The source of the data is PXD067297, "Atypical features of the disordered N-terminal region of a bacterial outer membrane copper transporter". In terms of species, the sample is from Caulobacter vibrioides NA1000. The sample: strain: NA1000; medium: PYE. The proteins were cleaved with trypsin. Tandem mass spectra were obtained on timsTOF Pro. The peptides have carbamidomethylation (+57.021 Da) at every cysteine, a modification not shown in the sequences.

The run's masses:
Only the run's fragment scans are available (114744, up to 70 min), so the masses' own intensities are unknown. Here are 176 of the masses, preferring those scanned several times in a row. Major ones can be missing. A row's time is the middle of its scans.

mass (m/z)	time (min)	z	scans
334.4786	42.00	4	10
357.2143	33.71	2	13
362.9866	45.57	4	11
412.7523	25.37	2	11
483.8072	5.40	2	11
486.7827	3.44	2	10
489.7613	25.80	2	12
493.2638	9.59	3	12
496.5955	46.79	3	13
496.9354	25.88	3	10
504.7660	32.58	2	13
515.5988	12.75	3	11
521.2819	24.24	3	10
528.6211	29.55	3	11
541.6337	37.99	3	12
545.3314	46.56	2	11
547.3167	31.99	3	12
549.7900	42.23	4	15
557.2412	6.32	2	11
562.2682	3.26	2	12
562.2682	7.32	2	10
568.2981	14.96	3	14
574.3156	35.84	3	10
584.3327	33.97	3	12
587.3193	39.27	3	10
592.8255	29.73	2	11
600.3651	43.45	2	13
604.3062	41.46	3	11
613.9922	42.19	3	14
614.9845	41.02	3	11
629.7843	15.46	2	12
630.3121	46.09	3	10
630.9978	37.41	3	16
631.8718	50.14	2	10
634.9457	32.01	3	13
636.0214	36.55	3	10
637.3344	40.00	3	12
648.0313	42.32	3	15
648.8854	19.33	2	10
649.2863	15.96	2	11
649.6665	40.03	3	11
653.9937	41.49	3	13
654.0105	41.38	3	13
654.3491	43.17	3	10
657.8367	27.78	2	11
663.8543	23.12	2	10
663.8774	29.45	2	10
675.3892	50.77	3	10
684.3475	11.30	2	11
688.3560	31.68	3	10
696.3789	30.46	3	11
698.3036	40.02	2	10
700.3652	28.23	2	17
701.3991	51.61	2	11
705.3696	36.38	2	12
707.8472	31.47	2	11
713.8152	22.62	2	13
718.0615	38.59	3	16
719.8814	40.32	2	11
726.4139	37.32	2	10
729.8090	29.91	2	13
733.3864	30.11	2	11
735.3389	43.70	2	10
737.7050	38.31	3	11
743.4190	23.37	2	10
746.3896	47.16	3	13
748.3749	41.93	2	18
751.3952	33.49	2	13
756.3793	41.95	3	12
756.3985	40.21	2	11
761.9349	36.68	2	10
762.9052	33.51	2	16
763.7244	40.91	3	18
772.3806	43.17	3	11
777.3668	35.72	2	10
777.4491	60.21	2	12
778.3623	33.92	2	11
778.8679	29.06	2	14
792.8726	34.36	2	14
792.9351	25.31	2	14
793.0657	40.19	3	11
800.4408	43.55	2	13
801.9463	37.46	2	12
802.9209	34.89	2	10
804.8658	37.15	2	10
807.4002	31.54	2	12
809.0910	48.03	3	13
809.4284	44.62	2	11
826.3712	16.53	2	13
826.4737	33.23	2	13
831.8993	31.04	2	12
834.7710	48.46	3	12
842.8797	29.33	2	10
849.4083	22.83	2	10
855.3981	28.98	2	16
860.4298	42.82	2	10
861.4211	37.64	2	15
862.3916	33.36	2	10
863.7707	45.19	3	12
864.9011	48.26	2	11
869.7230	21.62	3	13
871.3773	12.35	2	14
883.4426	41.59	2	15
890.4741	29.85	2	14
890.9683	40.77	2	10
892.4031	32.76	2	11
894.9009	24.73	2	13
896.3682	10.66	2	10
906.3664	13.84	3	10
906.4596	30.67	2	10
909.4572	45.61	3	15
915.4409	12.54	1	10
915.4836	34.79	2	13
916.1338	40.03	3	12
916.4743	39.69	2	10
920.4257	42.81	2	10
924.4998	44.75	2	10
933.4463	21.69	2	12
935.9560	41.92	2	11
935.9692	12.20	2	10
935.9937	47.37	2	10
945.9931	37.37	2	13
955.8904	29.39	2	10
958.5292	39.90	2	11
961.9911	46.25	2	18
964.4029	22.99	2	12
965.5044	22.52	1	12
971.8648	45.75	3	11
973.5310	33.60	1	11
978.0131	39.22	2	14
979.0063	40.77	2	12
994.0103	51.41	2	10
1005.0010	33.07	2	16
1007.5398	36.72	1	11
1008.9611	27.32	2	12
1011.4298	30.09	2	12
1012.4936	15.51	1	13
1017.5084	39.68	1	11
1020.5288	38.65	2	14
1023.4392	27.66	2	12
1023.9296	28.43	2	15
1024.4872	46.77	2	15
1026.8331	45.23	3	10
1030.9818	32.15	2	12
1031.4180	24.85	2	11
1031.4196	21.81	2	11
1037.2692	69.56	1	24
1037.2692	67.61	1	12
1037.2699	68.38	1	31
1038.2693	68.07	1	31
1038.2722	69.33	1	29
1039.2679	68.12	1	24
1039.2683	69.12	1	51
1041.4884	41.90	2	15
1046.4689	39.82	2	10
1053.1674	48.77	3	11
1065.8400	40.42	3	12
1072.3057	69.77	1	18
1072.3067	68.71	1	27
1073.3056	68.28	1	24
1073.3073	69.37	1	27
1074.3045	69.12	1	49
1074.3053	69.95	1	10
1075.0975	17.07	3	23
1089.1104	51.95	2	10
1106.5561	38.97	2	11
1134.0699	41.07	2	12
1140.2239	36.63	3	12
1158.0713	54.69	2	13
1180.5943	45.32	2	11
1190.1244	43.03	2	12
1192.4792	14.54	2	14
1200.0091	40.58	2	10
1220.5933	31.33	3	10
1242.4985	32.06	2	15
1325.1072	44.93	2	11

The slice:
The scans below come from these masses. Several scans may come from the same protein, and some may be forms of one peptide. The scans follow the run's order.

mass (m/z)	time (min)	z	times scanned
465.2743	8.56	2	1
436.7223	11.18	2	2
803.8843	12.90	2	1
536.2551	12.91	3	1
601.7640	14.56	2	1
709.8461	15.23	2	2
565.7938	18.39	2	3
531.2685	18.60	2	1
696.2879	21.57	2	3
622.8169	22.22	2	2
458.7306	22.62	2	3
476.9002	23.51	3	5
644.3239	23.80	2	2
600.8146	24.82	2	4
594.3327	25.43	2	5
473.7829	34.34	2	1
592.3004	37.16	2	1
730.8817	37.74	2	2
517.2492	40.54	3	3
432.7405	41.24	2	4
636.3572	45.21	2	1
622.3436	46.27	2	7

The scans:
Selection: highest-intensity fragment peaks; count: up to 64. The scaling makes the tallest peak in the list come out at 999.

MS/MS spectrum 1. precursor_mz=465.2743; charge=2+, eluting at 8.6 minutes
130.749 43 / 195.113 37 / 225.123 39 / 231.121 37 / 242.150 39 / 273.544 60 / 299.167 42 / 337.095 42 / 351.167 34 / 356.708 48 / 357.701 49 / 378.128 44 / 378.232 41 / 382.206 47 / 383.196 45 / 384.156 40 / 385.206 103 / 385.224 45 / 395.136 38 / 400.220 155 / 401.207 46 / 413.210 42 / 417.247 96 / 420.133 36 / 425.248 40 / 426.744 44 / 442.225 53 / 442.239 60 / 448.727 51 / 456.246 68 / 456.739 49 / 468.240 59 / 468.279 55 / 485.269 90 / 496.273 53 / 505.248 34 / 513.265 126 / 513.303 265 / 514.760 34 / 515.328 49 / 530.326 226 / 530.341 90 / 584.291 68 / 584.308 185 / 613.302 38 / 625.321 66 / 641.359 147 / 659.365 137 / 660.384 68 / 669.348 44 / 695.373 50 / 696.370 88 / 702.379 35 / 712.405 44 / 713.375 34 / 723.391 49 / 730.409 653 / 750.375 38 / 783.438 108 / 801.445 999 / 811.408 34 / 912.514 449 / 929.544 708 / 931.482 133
Likeliest peptide: KAAEIQAAK, probability 0.99
Protein: 4-hydroxy-3-methylbut-2-en-1-yl diphosphate synthase (flavodoxin) (ispG, Q9A9W0)
Labelled peaks: 242.150 is IQ internal, 356.708 is b7++, 382.206 is b4-H2O, 383.196 is b4-NH3, 385.206 is AAEI internal, 400.220 is b4, 417.247 is y4, 496.273 is b5-NH3, 513.303 is b5, 530.326 is y5, 641.359 is b6, 659.365 is y6, 695.373 is b7-NH3, 712.405 is b7, 713.375 is y7-NH3, 730.409 is y7, 783.438 is b8, 801.445 is y8, 929.544 is p

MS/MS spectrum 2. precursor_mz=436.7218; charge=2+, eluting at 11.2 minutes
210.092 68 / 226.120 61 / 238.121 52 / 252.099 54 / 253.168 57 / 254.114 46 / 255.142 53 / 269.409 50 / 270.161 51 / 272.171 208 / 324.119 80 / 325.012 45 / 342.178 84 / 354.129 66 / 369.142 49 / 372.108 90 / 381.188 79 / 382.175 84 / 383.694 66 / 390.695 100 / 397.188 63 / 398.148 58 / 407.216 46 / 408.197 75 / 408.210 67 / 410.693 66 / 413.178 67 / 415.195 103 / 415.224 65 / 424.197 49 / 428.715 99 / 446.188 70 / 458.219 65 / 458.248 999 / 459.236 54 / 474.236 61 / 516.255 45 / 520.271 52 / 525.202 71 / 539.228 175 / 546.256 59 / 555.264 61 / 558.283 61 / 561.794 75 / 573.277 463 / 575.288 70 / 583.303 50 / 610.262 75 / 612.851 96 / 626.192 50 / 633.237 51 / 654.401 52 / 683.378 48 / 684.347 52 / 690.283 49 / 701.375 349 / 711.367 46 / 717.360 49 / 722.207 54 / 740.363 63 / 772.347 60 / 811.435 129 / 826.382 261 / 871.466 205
Likeliest peptide: GNKDWPR, probability 0.99
Protein: S-adenosylmethionine-dependent methyltransferase (CA606_14785, A0A290MUF6)
Labelled peaks: 255.142 is y2-NH3, 272.171 is y2, 397.188 is b4-H2O, 408.210 is y6++, 415.195 is b4, 458.248 is y3, 555.264 is y4-H2O, 573.277 is y4, 684.347 is y5-NH3, 701.375 is y5

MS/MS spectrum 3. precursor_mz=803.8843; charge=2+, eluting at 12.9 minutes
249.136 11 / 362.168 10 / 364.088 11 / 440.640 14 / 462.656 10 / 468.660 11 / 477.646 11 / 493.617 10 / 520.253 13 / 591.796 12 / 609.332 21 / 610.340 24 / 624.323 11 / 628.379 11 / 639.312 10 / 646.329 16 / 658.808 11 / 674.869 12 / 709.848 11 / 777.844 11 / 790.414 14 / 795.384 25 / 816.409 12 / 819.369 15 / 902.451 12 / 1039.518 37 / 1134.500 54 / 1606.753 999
Likeliest peptide: MGEHLHNCPDLKR, probability 0.90
Protein: 3-methylmercaptopropionyl-CoA ligase (CCNA_01382, A0A0H3C6D9)
Labelled peaks: 520.253 is y8++, 628.379 is y5, 709.848 is y11++, 795.384 is p-NH3++, 819.369 is b7, 902.451 is y7, 1039.518 is y8, 1606.753 is p

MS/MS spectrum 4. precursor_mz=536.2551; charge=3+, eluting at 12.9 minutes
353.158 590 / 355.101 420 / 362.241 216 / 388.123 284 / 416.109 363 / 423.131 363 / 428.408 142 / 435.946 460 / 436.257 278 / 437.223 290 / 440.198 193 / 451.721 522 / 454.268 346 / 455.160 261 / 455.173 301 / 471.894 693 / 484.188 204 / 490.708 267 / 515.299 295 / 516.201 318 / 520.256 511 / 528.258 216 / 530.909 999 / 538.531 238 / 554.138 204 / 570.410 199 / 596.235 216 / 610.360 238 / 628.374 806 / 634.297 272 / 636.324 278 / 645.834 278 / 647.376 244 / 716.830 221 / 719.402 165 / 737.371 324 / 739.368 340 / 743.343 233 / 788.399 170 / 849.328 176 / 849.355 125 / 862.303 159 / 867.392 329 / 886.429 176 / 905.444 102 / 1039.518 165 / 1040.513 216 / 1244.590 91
Same neutral mass as scan 3, in a different charge state and at about the same time. Shared peaks include that scan's y5, y8 and y8++.
Likeliest peptide: MGEHLHNCPDLKR, probability 0.99
Protein: 3-methylmercaptopropionyl-CoA ligase (CCNA_01382, A0A0H3C6D9)
Labelled peaks: 353.158 is b6++, 451.721 is y7++, 455.173 is b4, 520.256 is y8++, 596.235 is b10++, 610.360 is y5-H2O, 628.374 is y5, 636.324 is y10-H2O++, 716.830 is b12++, 788.399 is y6, 1039.518 is y8

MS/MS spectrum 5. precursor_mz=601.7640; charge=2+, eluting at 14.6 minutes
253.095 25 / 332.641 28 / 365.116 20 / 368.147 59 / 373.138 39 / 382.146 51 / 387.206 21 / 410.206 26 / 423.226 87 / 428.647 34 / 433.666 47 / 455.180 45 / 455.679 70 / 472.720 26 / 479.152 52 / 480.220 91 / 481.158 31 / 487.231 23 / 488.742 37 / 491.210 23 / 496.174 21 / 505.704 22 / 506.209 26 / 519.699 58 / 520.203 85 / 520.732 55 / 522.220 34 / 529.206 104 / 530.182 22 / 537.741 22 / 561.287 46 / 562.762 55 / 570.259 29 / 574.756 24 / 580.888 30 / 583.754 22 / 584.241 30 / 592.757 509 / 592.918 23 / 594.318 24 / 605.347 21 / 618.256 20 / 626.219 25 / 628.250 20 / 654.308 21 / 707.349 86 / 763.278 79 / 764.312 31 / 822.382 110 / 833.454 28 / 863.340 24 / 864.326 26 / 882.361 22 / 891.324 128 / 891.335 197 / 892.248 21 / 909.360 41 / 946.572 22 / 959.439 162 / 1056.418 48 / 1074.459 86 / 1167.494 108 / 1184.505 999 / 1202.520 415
Likeliest peptide: QDHDFHEFK, probability 0.99
Protein: 4-hydroxy-3-methylbut-2-en-1-yl diphosphate synthase (flavodoxin) (ispG, Q9A9W0)
Labelled peaks: 382.146 is b6-NH3++, 423.226 is y3, 455.180 is b7++, 479.152 is b4-NH3, 480.220 is y7++, 496.174 is b4, 519.699 is b8-H2O++, 520.203 is b8-NH3++, 529.206 is DFHE internal, 537.741 is y8++, 592.757 is p-H2O++, 626.219 is b5-NH3, 707.349 is y5, 763.278 is b6-NH3, 822.382 is y6, 891.335 is b7-H2O, 909.360 is b7, 959.439 is y7, 1056.418 is b8, 1074.459 is y8, 1202.520 is p

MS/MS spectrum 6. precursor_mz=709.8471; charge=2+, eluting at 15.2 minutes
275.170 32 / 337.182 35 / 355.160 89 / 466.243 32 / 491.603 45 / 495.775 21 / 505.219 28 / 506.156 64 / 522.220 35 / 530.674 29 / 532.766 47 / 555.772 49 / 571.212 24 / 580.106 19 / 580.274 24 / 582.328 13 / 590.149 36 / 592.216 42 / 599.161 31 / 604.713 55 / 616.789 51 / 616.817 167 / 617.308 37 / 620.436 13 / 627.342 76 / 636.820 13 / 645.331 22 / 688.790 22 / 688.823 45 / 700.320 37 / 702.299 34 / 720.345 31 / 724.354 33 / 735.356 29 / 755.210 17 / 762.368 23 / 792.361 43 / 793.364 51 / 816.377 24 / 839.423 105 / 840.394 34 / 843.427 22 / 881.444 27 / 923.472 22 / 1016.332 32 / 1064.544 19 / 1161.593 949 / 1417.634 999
Likeliest peptide: GEAPPQPDPSAPQK, probability 0.90
Protein: 3-methylmercaptopropionyl-CoA ligase (CCNA_01382, A0A0H3C6D9)
Labelled peaks: 275.170 is y2, 355.160 is b4, 532.766 is y10++, 580.274 is b6, 616.817 is y12++, 627.342 is y6, 724.354 is y7-H2O, 792.361 is b8, 839.423 is y8, 1064.544 is y10, 1161.593 is y11

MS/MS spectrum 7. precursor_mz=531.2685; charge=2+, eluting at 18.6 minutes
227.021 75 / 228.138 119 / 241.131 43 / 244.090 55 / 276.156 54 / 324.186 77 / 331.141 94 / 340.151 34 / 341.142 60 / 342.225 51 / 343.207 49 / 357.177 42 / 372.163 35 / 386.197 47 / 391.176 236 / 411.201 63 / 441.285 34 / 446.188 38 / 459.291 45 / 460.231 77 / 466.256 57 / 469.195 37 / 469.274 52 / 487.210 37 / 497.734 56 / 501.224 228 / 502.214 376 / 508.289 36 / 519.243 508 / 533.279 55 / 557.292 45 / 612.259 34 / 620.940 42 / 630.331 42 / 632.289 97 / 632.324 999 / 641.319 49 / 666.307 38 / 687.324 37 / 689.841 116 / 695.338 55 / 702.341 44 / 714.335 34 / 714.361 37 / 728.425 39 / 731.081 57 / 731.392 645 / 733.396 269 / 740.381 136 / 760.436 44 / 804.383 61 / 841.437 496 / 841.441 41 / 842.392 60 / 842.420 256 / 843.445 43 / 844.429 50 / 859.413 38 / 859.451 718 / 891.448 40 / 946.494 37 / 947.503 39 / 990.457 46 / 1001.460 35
Likeliest peptide: AMQVIQDEK, probability 0.99
Protein: 3-methylmercaptopropionyl-CoA ligase (CCNA_01382, A0A0H3C6D9)
Labelled peaks: 244.090 is QD internal, 276.156 is y2, 331.141 is b3, 357.177 is IQD internal, 391.176 is y3, 469.274 is QVIQ internal, 501.224 is y4-H2O, 502.214 is y4-NH3, 519.243 is y4, 632.324 is y5, 714.361 is y6-NH3, 731.392 is y6, 841.441 is y7-H2O, 842.420 is y7-NH3, 859.451 is y7

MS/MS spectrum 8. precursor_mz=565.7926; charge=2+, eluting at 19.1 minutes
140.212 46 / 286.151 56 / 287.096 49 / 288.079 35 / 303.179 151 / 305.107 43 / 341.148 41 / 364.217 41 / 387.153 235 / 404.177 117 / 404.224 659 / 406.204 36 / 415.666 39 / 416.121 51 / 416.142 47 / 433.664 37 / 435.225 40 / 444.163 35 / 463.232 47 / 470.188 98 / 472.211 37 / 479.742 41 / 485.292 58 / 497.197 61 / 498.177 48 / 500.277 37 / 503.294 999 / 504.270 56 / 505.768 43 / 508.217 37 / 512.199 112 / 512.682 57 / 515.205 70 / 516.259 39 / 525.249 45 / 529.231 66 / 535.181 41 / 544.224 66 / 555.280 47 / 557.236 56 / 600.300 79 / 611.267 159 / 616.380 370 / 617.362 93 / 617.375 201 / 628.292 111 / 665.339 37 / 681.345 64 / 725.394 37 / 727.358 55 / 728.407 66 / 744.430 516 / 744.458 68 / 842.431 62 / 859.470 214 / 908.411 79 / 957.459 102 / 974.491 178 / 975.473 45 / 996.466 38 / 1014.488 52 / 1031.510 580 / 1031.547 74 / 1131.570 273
Likeliest peptide: VGDDQIVTGAR, probability 0.99
Protein: S-adenosylmethionine-dependent methyltransferase (CA606_14785, A0A290MUF6)
Labelled peaks: 286.151 is y3-NH3, 303.179 is y3, 387.153 is b4, 404.224 is y4, 416.142 is GDDQ internal, 485.292 is y5-H2O, 497.197 is b5-H2O, 498.177 is b5-NH3, 503.294 is y5, 515.205 is b5, 516.259 is y10++, 600.300 is a6, 611.267 is b6-NH3, 616.380 is y6, 628.292 is b6, 727.358 is b7, 744.430 is y7, 842.431 is y8-NH3, 859.470 is y8, 957.459 is y9-NH3, 974.491 is y9, 1014.488 is y10-NH3, 1031.510 is y10

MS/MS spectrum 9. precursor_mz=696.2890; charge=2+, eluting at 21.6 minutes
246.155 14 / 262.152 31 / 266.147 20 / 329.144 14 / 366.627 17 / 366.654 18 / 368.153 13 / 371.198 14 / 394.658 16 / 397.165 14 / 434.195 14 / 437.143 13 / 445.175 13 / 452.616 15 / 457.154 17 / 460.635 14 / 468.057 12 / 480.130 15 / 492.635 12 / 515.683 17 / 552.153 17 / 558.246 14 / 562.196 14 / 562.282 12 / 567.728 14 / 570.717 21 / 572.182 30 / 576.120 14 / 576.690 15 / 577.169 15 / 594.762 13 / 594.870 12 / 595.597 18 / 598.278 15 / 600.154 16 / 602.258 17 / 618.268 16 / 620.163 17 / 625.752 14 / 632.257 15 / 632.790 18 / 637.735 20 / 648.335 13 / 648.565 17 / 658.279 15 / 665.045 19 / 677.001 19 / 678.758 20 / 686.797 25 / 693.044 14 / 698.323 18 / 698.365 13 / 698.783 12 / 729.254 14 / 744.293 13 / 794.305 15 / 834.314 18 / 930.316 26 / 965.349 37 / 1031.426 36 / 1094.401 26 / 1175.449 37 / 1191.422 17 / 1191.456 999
Likeliest peptide: TVPEDDDWGDSR, probability 0.95
Protein: S-adenosylmethionine-dependent methyltransferase (CA606_14785, A0A290MUF6)
Labelled peaks: 262.152 is y2, 368.153 is y6++, 434.195 is y4, 457.154 is PEDD internal, 572.182 is PEDDD internal, 602.258 is y5-H2O, 965.349 is y8, 1094.401 is y9, 1191.456 is y10

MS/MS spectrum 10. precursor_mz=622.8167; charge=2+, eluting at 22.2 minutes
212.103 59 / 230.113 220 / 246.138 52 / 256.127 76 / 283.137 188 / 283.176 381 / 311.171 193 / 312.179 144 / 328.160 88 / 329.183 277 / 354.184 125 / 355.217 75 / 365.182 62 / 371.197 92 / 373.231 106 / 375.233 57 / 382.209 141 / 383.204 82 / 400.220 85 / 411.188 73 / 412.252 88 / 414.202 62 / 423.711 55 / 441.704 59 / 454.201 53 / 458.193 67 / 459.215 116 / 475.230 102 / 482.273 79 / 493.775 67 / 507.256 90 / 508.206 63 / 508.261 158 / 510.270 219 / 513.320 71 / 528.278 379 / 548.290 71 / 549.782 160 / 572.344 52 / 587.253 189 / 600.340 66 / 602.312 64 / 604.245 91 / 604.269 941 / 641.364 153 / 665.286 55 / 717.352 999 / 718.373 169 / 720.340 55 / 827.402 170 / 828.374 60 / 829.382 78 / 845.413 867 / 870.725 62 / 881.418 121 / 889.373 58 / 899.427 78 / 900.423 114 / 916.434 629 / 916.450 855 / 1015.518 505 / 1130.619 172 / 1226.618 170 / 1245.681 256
Likeliest peptide: GATVAQIENDAR, probability 0.99
Protein: Protein CicA (cicA, B8GX15)
Labelled peaks: 212.103 is b3-H2O, 230.113 is b3, 311.171 is b4-H2O, 329.183 is b4, 382.209 is b5-H2O, 400.220 is b5, 414.202 is y7-H2O++, 475.230 is y4, 508.261 is y9++, 510.270 is b6-H2O, 528.278 is b6, 549.782 is y10-H2O++, 604.269 is y5, 641.364 is b7, 717.352 is y6, 827.402 is y7-H2O, 845.413 is y7, 899.427 is y8-NH3, 916.450 is y8, 1015.518 is y9

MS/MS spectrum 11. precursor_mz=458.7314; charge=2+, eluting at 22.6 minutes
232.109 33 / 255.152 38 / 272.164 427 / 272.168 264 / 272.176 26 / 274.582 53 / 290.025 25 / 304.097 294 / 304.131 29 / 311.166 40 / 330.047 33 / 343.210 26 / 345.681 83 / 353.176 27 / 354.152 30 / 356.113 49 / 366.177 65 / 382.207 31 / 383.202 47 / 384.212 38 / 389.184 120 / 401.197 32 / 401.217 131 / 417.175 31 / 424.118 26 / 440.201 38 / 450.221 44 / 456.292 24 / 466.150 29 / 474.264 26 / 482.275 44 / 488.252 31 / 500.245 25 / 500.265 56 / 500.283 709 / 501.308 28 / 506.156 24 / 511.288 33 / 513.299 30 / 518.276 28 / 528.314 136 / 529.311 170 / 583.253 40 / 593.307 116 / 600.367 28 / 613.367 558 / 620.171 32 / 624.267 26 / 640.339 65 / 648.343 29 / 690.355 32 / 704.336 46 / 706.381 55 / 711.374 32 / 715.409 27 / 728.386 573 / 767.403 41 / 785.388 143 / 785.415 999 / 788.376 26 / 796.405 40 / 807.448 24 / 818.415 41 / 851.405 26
Likeliest peptide: unidentified

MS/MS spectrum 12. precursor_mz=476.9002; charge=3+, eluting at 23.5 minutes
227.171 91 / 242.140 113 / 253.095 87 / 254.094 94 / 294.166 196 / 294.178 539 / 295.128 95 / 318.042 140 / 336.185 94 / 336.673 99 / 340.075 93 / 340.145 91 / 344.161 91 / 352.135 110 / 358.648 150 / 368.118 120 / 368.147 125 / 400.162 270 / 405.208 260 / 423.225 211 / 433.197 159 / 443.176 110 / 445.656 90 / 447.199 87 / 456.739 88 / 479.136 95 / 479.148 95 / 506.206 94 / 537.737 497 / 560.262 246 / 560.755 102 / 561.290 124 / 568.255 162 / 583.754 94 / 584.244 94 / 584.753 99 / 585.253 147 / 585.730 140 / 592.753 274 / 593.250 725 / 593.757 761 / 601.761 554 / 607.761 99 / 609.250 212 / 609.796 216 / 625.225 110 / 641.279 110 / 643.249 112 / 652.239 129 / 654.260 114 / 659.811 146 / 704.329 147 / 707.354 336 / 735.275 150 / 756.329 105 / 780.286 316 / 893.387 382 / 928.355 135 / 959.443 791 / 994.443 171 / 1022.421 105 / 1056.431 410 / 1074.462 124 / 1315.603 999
Compared with scan 5, this peptide measures about 226.17 Da heavier. Shared peaks include scan 5's y3, y5, y7, y8 and y8++. Moved by the same mass, divided by the ion's charge: scan 5's b7++ to 568.255 (b9++ here).
Likeliest peptide: ILQDHDFHEFK, probability 0.99
Protein: 4-hydroxy-3-methylbut-2-en-1-yl diphosphate synthase (flavodoxin) (ispG, Q9A9W0)
Labelled peaks: 227.171 is b2, 253.095 is DH internal, 294.178 is y2, 368.118 is DHD internal, 400.162 is HDF internal, 405.208 is y3-H2O, 423.225 is y3, 537.737 is y8++, 568.255 is b9++, 592.753 is y9-H2O++, 593.250 is y9-NH3++, 593.757 is y9-NH3++ M+1, 601.761 is y9++, 704.329 is b6-H2O, 707.354 is y5, 959.443 is y7, 1074.462 is y8, 1315.603 is y10

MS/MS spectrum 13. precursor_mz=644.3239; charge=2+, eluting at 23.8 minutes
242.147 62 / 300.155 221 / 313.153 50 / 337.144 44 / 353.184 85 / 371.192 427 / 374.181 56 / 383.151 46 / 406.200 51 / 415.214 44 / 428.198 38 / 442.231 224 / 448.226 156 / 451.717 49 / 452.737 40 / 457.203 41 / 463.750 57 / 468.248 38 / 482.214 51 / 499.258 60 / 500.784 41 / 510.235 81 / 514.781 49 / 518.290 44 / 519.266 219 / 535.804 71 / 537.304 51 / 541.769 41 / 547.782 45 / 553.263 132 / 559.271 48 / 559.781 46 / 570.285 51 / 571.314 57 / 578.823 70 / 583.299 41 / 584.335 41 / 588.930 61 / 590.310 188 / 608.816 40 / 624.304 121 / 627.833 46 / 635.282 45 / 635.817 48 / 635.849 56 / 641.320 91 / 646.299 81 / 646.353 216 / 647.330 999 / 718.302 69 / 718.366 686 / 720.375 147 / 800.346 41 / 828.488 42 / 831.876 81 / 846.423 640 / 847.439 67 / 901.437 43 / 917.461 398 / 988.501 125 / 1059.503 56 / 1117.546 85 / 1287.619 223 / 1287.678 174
Likeliest peptide: GIEAAQAGAACLR, probability 0.99
Protein: 4-hydroxy-3-methylbut-2-en-1-yl diphosphate synthase (flavodoxin) (ispG, Q9A9W0)
Labelled peaks: 300.155 is b3, 353.184 is b4-H2O, 371.192 is b4, 442.231 is b5, 448.226 is y3, 519.266 is y4, 553.263 is b6-NH3, 559.271 is y11++, 570.285 is b6, 590.310 is y5, 624.304 is b7-NH3, 635.817 is p-NH3++, 641.320 is b7, 647.330 is y6, 718.366 is y7, 846.423 is y8, 917.461 is y9, 988.501 is y10, 1117.546 is y11

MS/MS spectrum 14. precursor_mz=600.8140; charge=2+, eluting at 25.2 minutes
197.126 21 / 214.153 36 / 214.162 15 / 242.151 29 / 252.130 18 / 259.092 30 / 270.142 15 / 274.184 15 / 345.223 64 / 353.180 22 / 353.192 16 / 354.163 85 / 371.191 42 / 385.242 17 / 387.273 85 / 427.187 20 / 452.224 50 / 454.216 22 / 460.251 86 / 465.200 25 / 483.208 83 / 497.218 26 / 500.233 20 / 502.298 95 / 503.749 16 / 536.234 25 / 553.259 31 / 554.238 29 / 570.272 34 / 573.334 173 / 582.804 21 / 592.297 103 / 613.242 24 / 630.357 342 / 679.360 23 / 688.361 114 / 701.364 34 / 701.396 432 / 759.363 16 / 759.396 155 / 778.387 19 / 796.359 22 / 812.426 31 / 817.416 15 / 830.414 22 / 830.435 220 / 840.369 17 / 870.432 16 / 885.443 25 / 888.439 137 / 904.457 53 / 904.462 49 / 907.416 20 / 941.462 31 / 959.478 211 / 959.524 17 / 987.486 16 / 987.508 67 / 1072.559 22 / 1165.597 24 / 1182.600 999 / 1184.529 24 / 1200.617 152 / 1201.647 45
Likeliest peptide: QLEEAGADIVR, probability 0.99
Protein: 4-hydroxy-3-methylbut-2-en-1-yl diphosphate synthase (flavodoxin) (ispG, Q9A9W0)
Labelled peaks: 214.153 is a2, 242.151 is b2, 259.092 is EE internal, 274.184 is y2, 353.180 is b3-H2O, 354.163 is b3-NH3, 371.191 is b3, 387.273 is y3, 483.208 is b4-NH3, 500.233 is b4, 502.298 is y4, 553.259 is b5-H2O, 554.238 is b5-NH3, 573.334 is y5, 592.297 is p-NH3++, 630.357 is y6, 701.396 is y7, 812.426 is y8-H2O, 830.435 is y8, 941.462 is y9-H2O, 959.478 is y9, 1072.559 is y10, 1200.617 is p

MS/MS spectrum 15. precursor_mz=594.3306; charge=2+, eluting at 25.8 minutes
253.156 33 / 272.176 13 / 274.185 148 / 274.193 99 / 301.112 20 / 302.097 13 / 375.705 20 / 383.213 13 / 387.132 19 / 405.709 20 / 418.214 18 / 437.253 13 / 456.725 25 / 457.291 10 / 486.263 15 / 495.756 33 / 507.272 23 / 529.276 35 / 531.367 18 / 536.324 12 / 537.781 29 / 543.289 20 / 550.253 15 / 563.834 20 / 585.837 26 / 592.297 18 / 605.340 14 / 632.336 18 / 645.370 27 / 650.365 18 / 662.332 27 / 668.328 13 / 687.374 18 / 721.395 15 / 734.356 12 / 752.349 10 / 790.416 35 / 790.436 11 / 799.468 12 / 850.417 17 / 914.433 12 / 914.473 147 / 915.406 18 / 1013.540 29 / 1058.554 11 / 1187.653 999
Likeliest peptide: LREVFGPDVR, probability 0.98
Protein: Protein CicA (cicA, B8GX15)
Labelled peaks: 274.185 is y2, 486.263 is y4, 507.272 is b9++, 529.276 is y9-NH3++, 537.781 is y9++, 543.289 is y5, 645.370 is b5, 914.473 is b8, 1013.540 is b9, 1187.653 is p

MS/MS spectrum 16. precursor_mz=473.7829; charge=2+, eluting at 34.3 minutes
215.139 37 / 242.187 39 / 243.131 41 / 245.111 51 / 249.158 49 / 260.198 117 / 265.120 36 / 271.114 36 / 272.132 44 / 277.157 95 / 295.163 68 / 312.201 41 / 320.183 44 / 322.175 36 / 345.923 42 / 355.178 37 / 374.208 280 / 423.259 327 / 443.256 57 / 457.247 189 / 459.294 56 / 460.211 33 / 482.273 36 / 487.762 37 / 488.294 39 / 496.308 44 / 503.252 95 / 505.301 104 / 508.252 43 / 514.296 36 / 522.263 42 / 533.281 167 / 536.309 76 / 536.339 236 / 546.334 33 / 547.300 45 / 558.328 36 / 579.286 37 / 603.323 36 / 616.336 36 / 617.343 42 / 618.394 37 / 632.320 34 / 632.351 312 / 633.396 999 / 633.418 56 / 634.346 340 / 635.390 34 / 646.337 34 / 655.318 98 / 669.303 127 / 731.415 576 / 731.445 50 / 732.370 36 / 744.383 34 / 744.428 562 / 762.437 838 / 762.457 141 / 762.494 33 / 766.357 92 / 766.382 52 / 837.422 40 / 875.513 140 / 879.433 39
Likeliest peptide: AIEPLYLK, probability 0.99
Protein: ABC-type spermidine/putrescine transport system, permease component II (CCNA_03238, A0A0H3CB62)
Labelled peaks: 215.139 is IE-CO internal, 242.187 is y2-H2O, 243.131 is IE internal, 260.198 is y2, 374.208 is PLY internal, 423.259 is y3, 503.252 is EPLY internal, 536.339 is y4, 633.396 is y5, 744.428 is y6-H2O, 762.437 is y6, 875.513 is y7

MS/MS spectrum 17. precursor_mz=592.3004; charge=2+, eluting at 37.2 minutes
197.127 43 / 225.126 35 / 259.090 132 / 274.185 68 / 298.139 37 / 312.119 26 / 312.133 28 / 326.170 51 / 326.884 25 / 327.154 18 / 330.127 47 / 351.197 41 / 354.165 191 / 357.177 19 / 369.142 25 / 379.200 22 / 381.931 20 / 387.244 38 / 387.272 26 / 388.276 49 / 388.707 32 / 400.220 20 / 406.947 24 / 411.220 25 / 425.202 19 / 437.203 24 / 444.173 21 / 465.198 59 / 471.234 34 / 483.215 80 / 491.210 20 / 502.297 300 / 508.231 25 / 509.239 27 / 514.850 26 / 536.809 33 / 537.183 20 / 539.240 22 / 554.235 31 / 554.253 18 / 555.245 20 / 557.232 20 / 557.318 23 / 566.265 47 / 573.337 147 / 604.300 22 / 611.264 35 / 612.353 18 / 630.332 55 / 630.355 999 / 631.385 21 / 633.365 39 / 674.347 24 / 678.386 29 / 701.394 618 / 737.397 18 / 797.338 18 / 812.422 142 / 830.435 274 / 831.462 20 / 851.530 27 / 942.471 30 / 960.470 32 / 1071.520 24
Against scan 14, the neutral mass is about 17.03 Da lighter. Recurring here: that scan's y2, y3, y4, y5, y6, y7 and y8. Shifted by that mass: that scan's b2 to 225.126, b3 to 354.165, b4 to 483.215.
Likeliest peptide: [-17.0265]-QLEEAGADIVR, probability 0.99
Protein: 4-hydroxy-3-methylbut-2-en-1-yl diphosphate synthase (flavodoxin) (ispG, Q9A9W0)
Labelled peaks: 197.127 is a2, 225.126 is b2, 259.090 is EE internal, 274.185 is y2, 312.119 is EEA-H2O internal, 326.170 is a3, 330.127 is EEA internal, 351.197 is y7++, 354.165 is b3, 357.177 is GADI internal, 387.272 is y3, 465.198 is b4-H2O, 471.234 is y9-H2O++, 483.215 is b4, 502.297 is y4, 554.253 is b5, 573.337 is y5, 611.264 is b6, 612.353 is y6-H2O, 630.355 is y6, 701.394 is y7, 797.338 is b8, 812.422 is y8-H2O, 830.435 is y8, 942.471 is y9-NH3

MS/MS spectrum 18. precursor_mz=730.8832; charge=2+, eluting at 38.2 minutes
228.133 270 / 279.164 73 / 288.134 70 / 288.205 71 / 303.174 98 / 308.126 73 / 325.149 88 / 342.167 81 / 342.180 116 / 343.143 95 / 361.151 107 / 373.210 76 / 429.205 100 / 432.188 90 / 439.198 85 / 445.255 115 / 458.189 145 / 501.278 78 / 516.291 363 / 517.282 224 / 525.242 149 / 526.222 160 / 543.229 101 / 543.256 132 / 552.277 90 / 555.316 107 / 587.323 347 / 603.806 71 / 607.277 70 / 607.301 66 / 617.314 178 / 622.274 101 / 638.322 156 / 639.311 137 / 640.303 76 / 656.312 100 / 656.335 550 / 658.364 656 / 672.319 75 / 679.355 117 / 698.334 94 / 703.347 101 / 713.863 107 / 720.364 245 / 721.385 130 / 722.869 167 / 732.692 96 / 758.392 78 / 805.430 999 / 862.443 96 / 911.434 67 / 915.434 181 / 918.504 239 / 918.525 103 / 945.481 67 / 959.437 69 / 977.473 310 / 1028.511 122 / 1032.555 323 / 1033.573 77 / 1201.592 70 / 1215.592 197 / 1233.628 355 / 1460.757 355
Likeliest peptide: NINSNIFAAAAAGAR, probability 0.99
Protein: 3-methylmercaptopropionyl-CoA ligase (CCNA_01382, A0A0H3C6D9)
Labelled peaks: 228.133 is b2, 303.174 is y3, 325.149 is b3-NH3, 342.180 is b3, 429.205 is b4, 445.255 is y5, 516.291 is y6, 525.242 is b5-H2O, 526.222 is b5-NH3, 543.256 is b5, 587.323 is y7, 617.314 is y13++, 638.322 is b6-H2O, 639.311 is b6-NH3, 656.335 is b6, 658.364 is y8, 805.430 is y9, 918.525 is y10, 945.481 is b9, 1032.555 is y11, 1215.592 is b13, 1233.628 is y13, 1460.757 is p

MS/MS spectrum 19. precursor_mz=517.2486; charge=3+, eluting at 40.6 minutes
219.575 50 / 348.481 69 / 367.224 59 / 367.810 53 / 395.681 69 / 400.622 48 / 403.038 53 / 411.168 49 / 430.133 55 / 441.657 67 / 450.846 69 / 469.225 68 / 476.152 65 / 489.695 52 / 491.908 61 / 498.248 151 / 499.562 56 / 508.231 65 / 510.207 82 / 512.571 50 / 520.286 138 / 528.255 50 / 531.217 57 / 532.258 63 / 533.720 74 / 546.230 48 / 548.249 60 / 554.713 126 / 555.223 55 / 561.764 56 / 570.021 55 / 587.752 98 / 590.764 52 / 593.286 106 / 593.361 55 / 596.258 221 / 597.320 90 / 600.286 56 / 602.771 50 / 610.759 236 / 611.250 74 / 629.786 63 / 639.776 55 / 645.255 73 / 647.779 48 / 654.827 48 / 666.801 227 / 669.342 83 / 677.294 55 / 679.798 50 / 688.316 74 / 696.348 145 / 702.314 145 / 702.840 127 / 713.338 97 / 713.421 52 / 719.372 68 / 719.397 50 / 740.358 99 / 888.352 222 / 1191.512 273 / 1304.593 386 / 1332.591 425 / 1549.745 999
Likeliest peptide: unassigned

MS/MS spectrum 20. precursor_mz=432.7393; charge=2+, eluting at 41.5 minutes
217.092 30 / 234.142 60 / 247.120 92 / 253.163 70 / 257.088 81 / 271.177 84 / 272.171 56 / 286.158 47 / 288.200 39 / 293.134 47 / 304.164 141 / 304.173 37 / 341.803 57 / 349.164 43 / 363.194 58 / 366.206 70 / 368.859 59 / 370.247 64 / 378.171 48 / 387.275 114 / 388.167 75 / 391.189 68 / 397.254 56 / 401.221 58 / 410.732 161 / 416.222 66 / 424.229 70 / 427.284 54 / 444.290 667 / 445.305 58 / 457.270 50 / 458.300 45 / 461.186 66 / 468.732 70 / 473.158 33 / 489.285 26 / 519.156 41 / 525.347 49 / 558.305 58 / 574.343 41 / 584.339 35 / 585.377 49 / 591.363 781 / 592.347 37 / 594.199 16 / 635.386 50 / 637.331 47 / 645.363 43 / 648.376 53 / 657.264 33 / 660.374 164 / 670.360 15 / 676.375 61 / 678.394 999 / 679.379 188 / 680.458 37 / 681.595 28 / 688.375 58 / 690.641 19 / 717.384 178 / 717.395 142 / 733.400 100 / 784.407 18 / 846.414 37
Likeliest peptide: WSFGVLR, probability 0.99
Protein: Protein CicA (cicA, B8GX15)
Labelled peaks: 271.177 is y2-NH3, 288.200 is y2, 304.164 is FGV internal, 370.247 is y3-NH3, 387.275 is y3, 424.229 is p-NH3++, 444.290 is y4, 574.343 is y5-NH3, 591.363 is y5, 660.374 is y6-H2O, 678.394 is y6

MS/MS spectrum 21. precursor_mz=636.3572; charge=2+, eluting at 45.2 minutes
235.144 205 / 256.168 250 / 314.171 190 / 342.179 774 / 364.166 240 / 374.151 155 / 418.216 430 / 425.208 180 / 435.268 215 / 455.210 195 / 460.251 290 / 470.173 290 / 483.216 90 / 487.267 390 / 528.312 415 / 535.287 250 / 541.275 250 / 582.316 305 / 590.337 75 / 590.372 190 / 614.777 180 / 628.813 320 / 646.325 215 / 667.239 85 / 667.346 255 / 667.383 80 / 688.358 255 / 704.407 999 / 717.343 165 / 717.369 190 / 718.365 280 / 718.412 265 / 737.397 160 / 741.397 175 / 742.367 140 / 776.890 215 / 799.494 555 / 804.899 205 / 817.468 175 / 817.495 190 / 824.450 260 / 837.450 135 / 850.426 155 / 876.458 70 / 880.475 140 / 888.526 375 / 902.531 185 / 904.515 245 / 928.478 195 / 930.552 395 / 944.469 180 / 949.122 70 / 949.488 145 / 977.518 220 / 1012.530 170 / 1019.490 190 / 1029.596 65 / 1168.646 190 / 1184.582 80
Likeliest peptide: NQVMPLLTSLR, probability 0.40
Protein: Drug/metabolite transporter (DMT) family protein (CCNA_02651, A0A0H3CB29), if the peptide is right
Labelled peaks: 342.179 is b3, 455.210 is b4-H2O, 799.494 is y7, 880.475 is b8-NH3, 930.552 is y8, 1029.596 is y9

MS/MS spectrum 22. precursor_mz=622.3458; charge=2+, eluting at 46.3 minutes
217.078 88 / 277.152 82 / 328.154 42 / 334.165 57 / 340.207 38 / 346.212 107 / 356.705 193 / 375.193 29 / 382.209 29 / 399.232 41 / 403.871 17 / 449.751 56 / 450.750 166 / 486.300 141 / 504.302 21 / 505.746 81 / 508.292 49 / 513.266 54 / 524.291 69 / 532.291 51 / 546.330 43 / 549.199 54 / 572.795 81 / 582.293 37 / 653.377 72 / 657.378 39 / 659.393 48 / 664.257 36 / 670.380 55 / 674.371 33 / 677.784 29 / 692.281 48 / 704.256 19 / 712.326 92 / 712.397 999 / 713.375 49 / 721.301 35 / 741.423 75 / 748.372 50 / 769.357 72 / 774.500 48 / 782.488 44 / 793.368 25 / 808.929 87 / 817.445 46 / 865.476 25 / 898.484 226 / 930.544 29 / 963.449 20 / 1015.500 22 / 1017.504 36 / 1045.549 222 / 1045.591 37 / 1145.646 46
Likeliest peptide: VVFWPETLPR, probability 0.90
Protein: 3-methylmercaptopropionyl-CoA ligase (CCNA_01382, A0A0H3C6D9)
Labelled peaks: 346.212 is b3, 356.705 is y6++, 449.751 is y7++, 486.300 is y4, 532.291 is b4, 712.397 is y6, 898.484 is y7, 1045.549 is y8

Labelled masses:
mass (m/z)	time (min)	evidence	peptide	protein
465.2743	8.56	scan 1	KAAEIQAAK	ispG
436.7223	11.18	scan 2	GNKDWPR	S-adenosylmethionine-dependent methyltransferase (A0A290MUF6)
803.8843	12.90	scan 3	MGEHLHNCPDLKR	3-methylmercaptopropionyl-CoA ligase (A0A0H3C6D9)
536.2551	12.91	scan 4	MGEHLHNCPDLKR	3-methylmercaptopropionyl-CoA ligase (A0A0H3C6D9)
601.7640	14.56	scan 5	QDHDFHEFK	ispG
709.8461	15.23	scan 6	GEAPPQPDPSAPQK	3-methylmercaptopropionyl-CoA ligase (A0A0H3C6D9)
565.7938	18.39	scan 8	VGDDQIVTGAR	S-adenosylmethionine-dependent methyltransferase (A0A290MUF6)
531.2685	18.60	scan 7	AMQVIQDEK	3-methylmercaptopropionyl-CoA ligase (A0A0H3C6D9)
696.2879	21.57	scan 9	TVPEDDDWGDSR	S-adenosylmethionine-dependent methyltransferase (A0A290MUF6)
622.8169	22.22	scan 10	GATVAQIENDAR	cicA
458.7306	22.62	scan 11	unassigned	-
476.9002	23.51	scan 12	ILQDHDFHEFK	ispG
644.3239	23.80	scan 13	GIEAAQAGAACLR	ispG
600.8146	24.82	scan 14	QLEEAGADIVR	ispG
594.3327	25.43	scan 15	LREVFGPDVR	cicA
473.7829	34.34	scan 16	AIEPLYLK	ABC-type spermidine/putrescine transport system, permease component II (A0A0H3CB62)
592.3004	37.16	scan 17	[-17.0265]-QLEEAGADIVR	ispG
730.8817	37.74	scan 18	NINSNIFAAAAAGAR	3-methylmercaptopropionyl-CoA ligase (A0A0H3C6D9)
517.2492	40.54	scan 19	unassigned	-
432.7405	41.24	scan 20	WSFGVLR	cicA
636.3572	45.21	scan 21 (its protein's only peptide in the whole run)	NQVMPLLTSLR (only a guess)	Drug/metabolite transporter (DMT) family protein (A0A0H3CB29), if the peptide is right (rests on one peptide)
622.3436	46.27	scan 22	VVFWPETLPR	3-methylmercaptopropionyl-CoA ligase (A0A0H3C6D9)

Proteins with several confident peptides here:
- Scans 1, 5, 12, 13, 14 and 17: 5 peptides of 4-hydroxy-3-methylbut-2-en-1-yl diphosphate synthase (flavodoxin) (ispG, Q9A9W0). These scans cover residues 57-67, 101-113, 174-184 and 363-371 of its 383 residues.
- Scans 2, 8 and 9: 3 peptides of S-adenosylmethionine-dependent methyltransferase (CA606_14785, A0A290MUF6). These scans cover residues 16-27, 60-70 and 74-80 of its 153 residues.
- Scans 3, 4, 6, 7, 18 and 22: 5 peptides of 3-methylmercaptopropionyl-CoA ligase (CCNA_01382, A0A0H3C6D9). These scans cover residues 160-172, 240-254, 260-273, 312-320 and 556-565 of its 583 residues.
- Scans 10, 15 and 20: 3 peptides of Protein CicA (cicA, B8GX15). These scans cover residues 54-60, 88-99 and 182-191 of its 222 residues.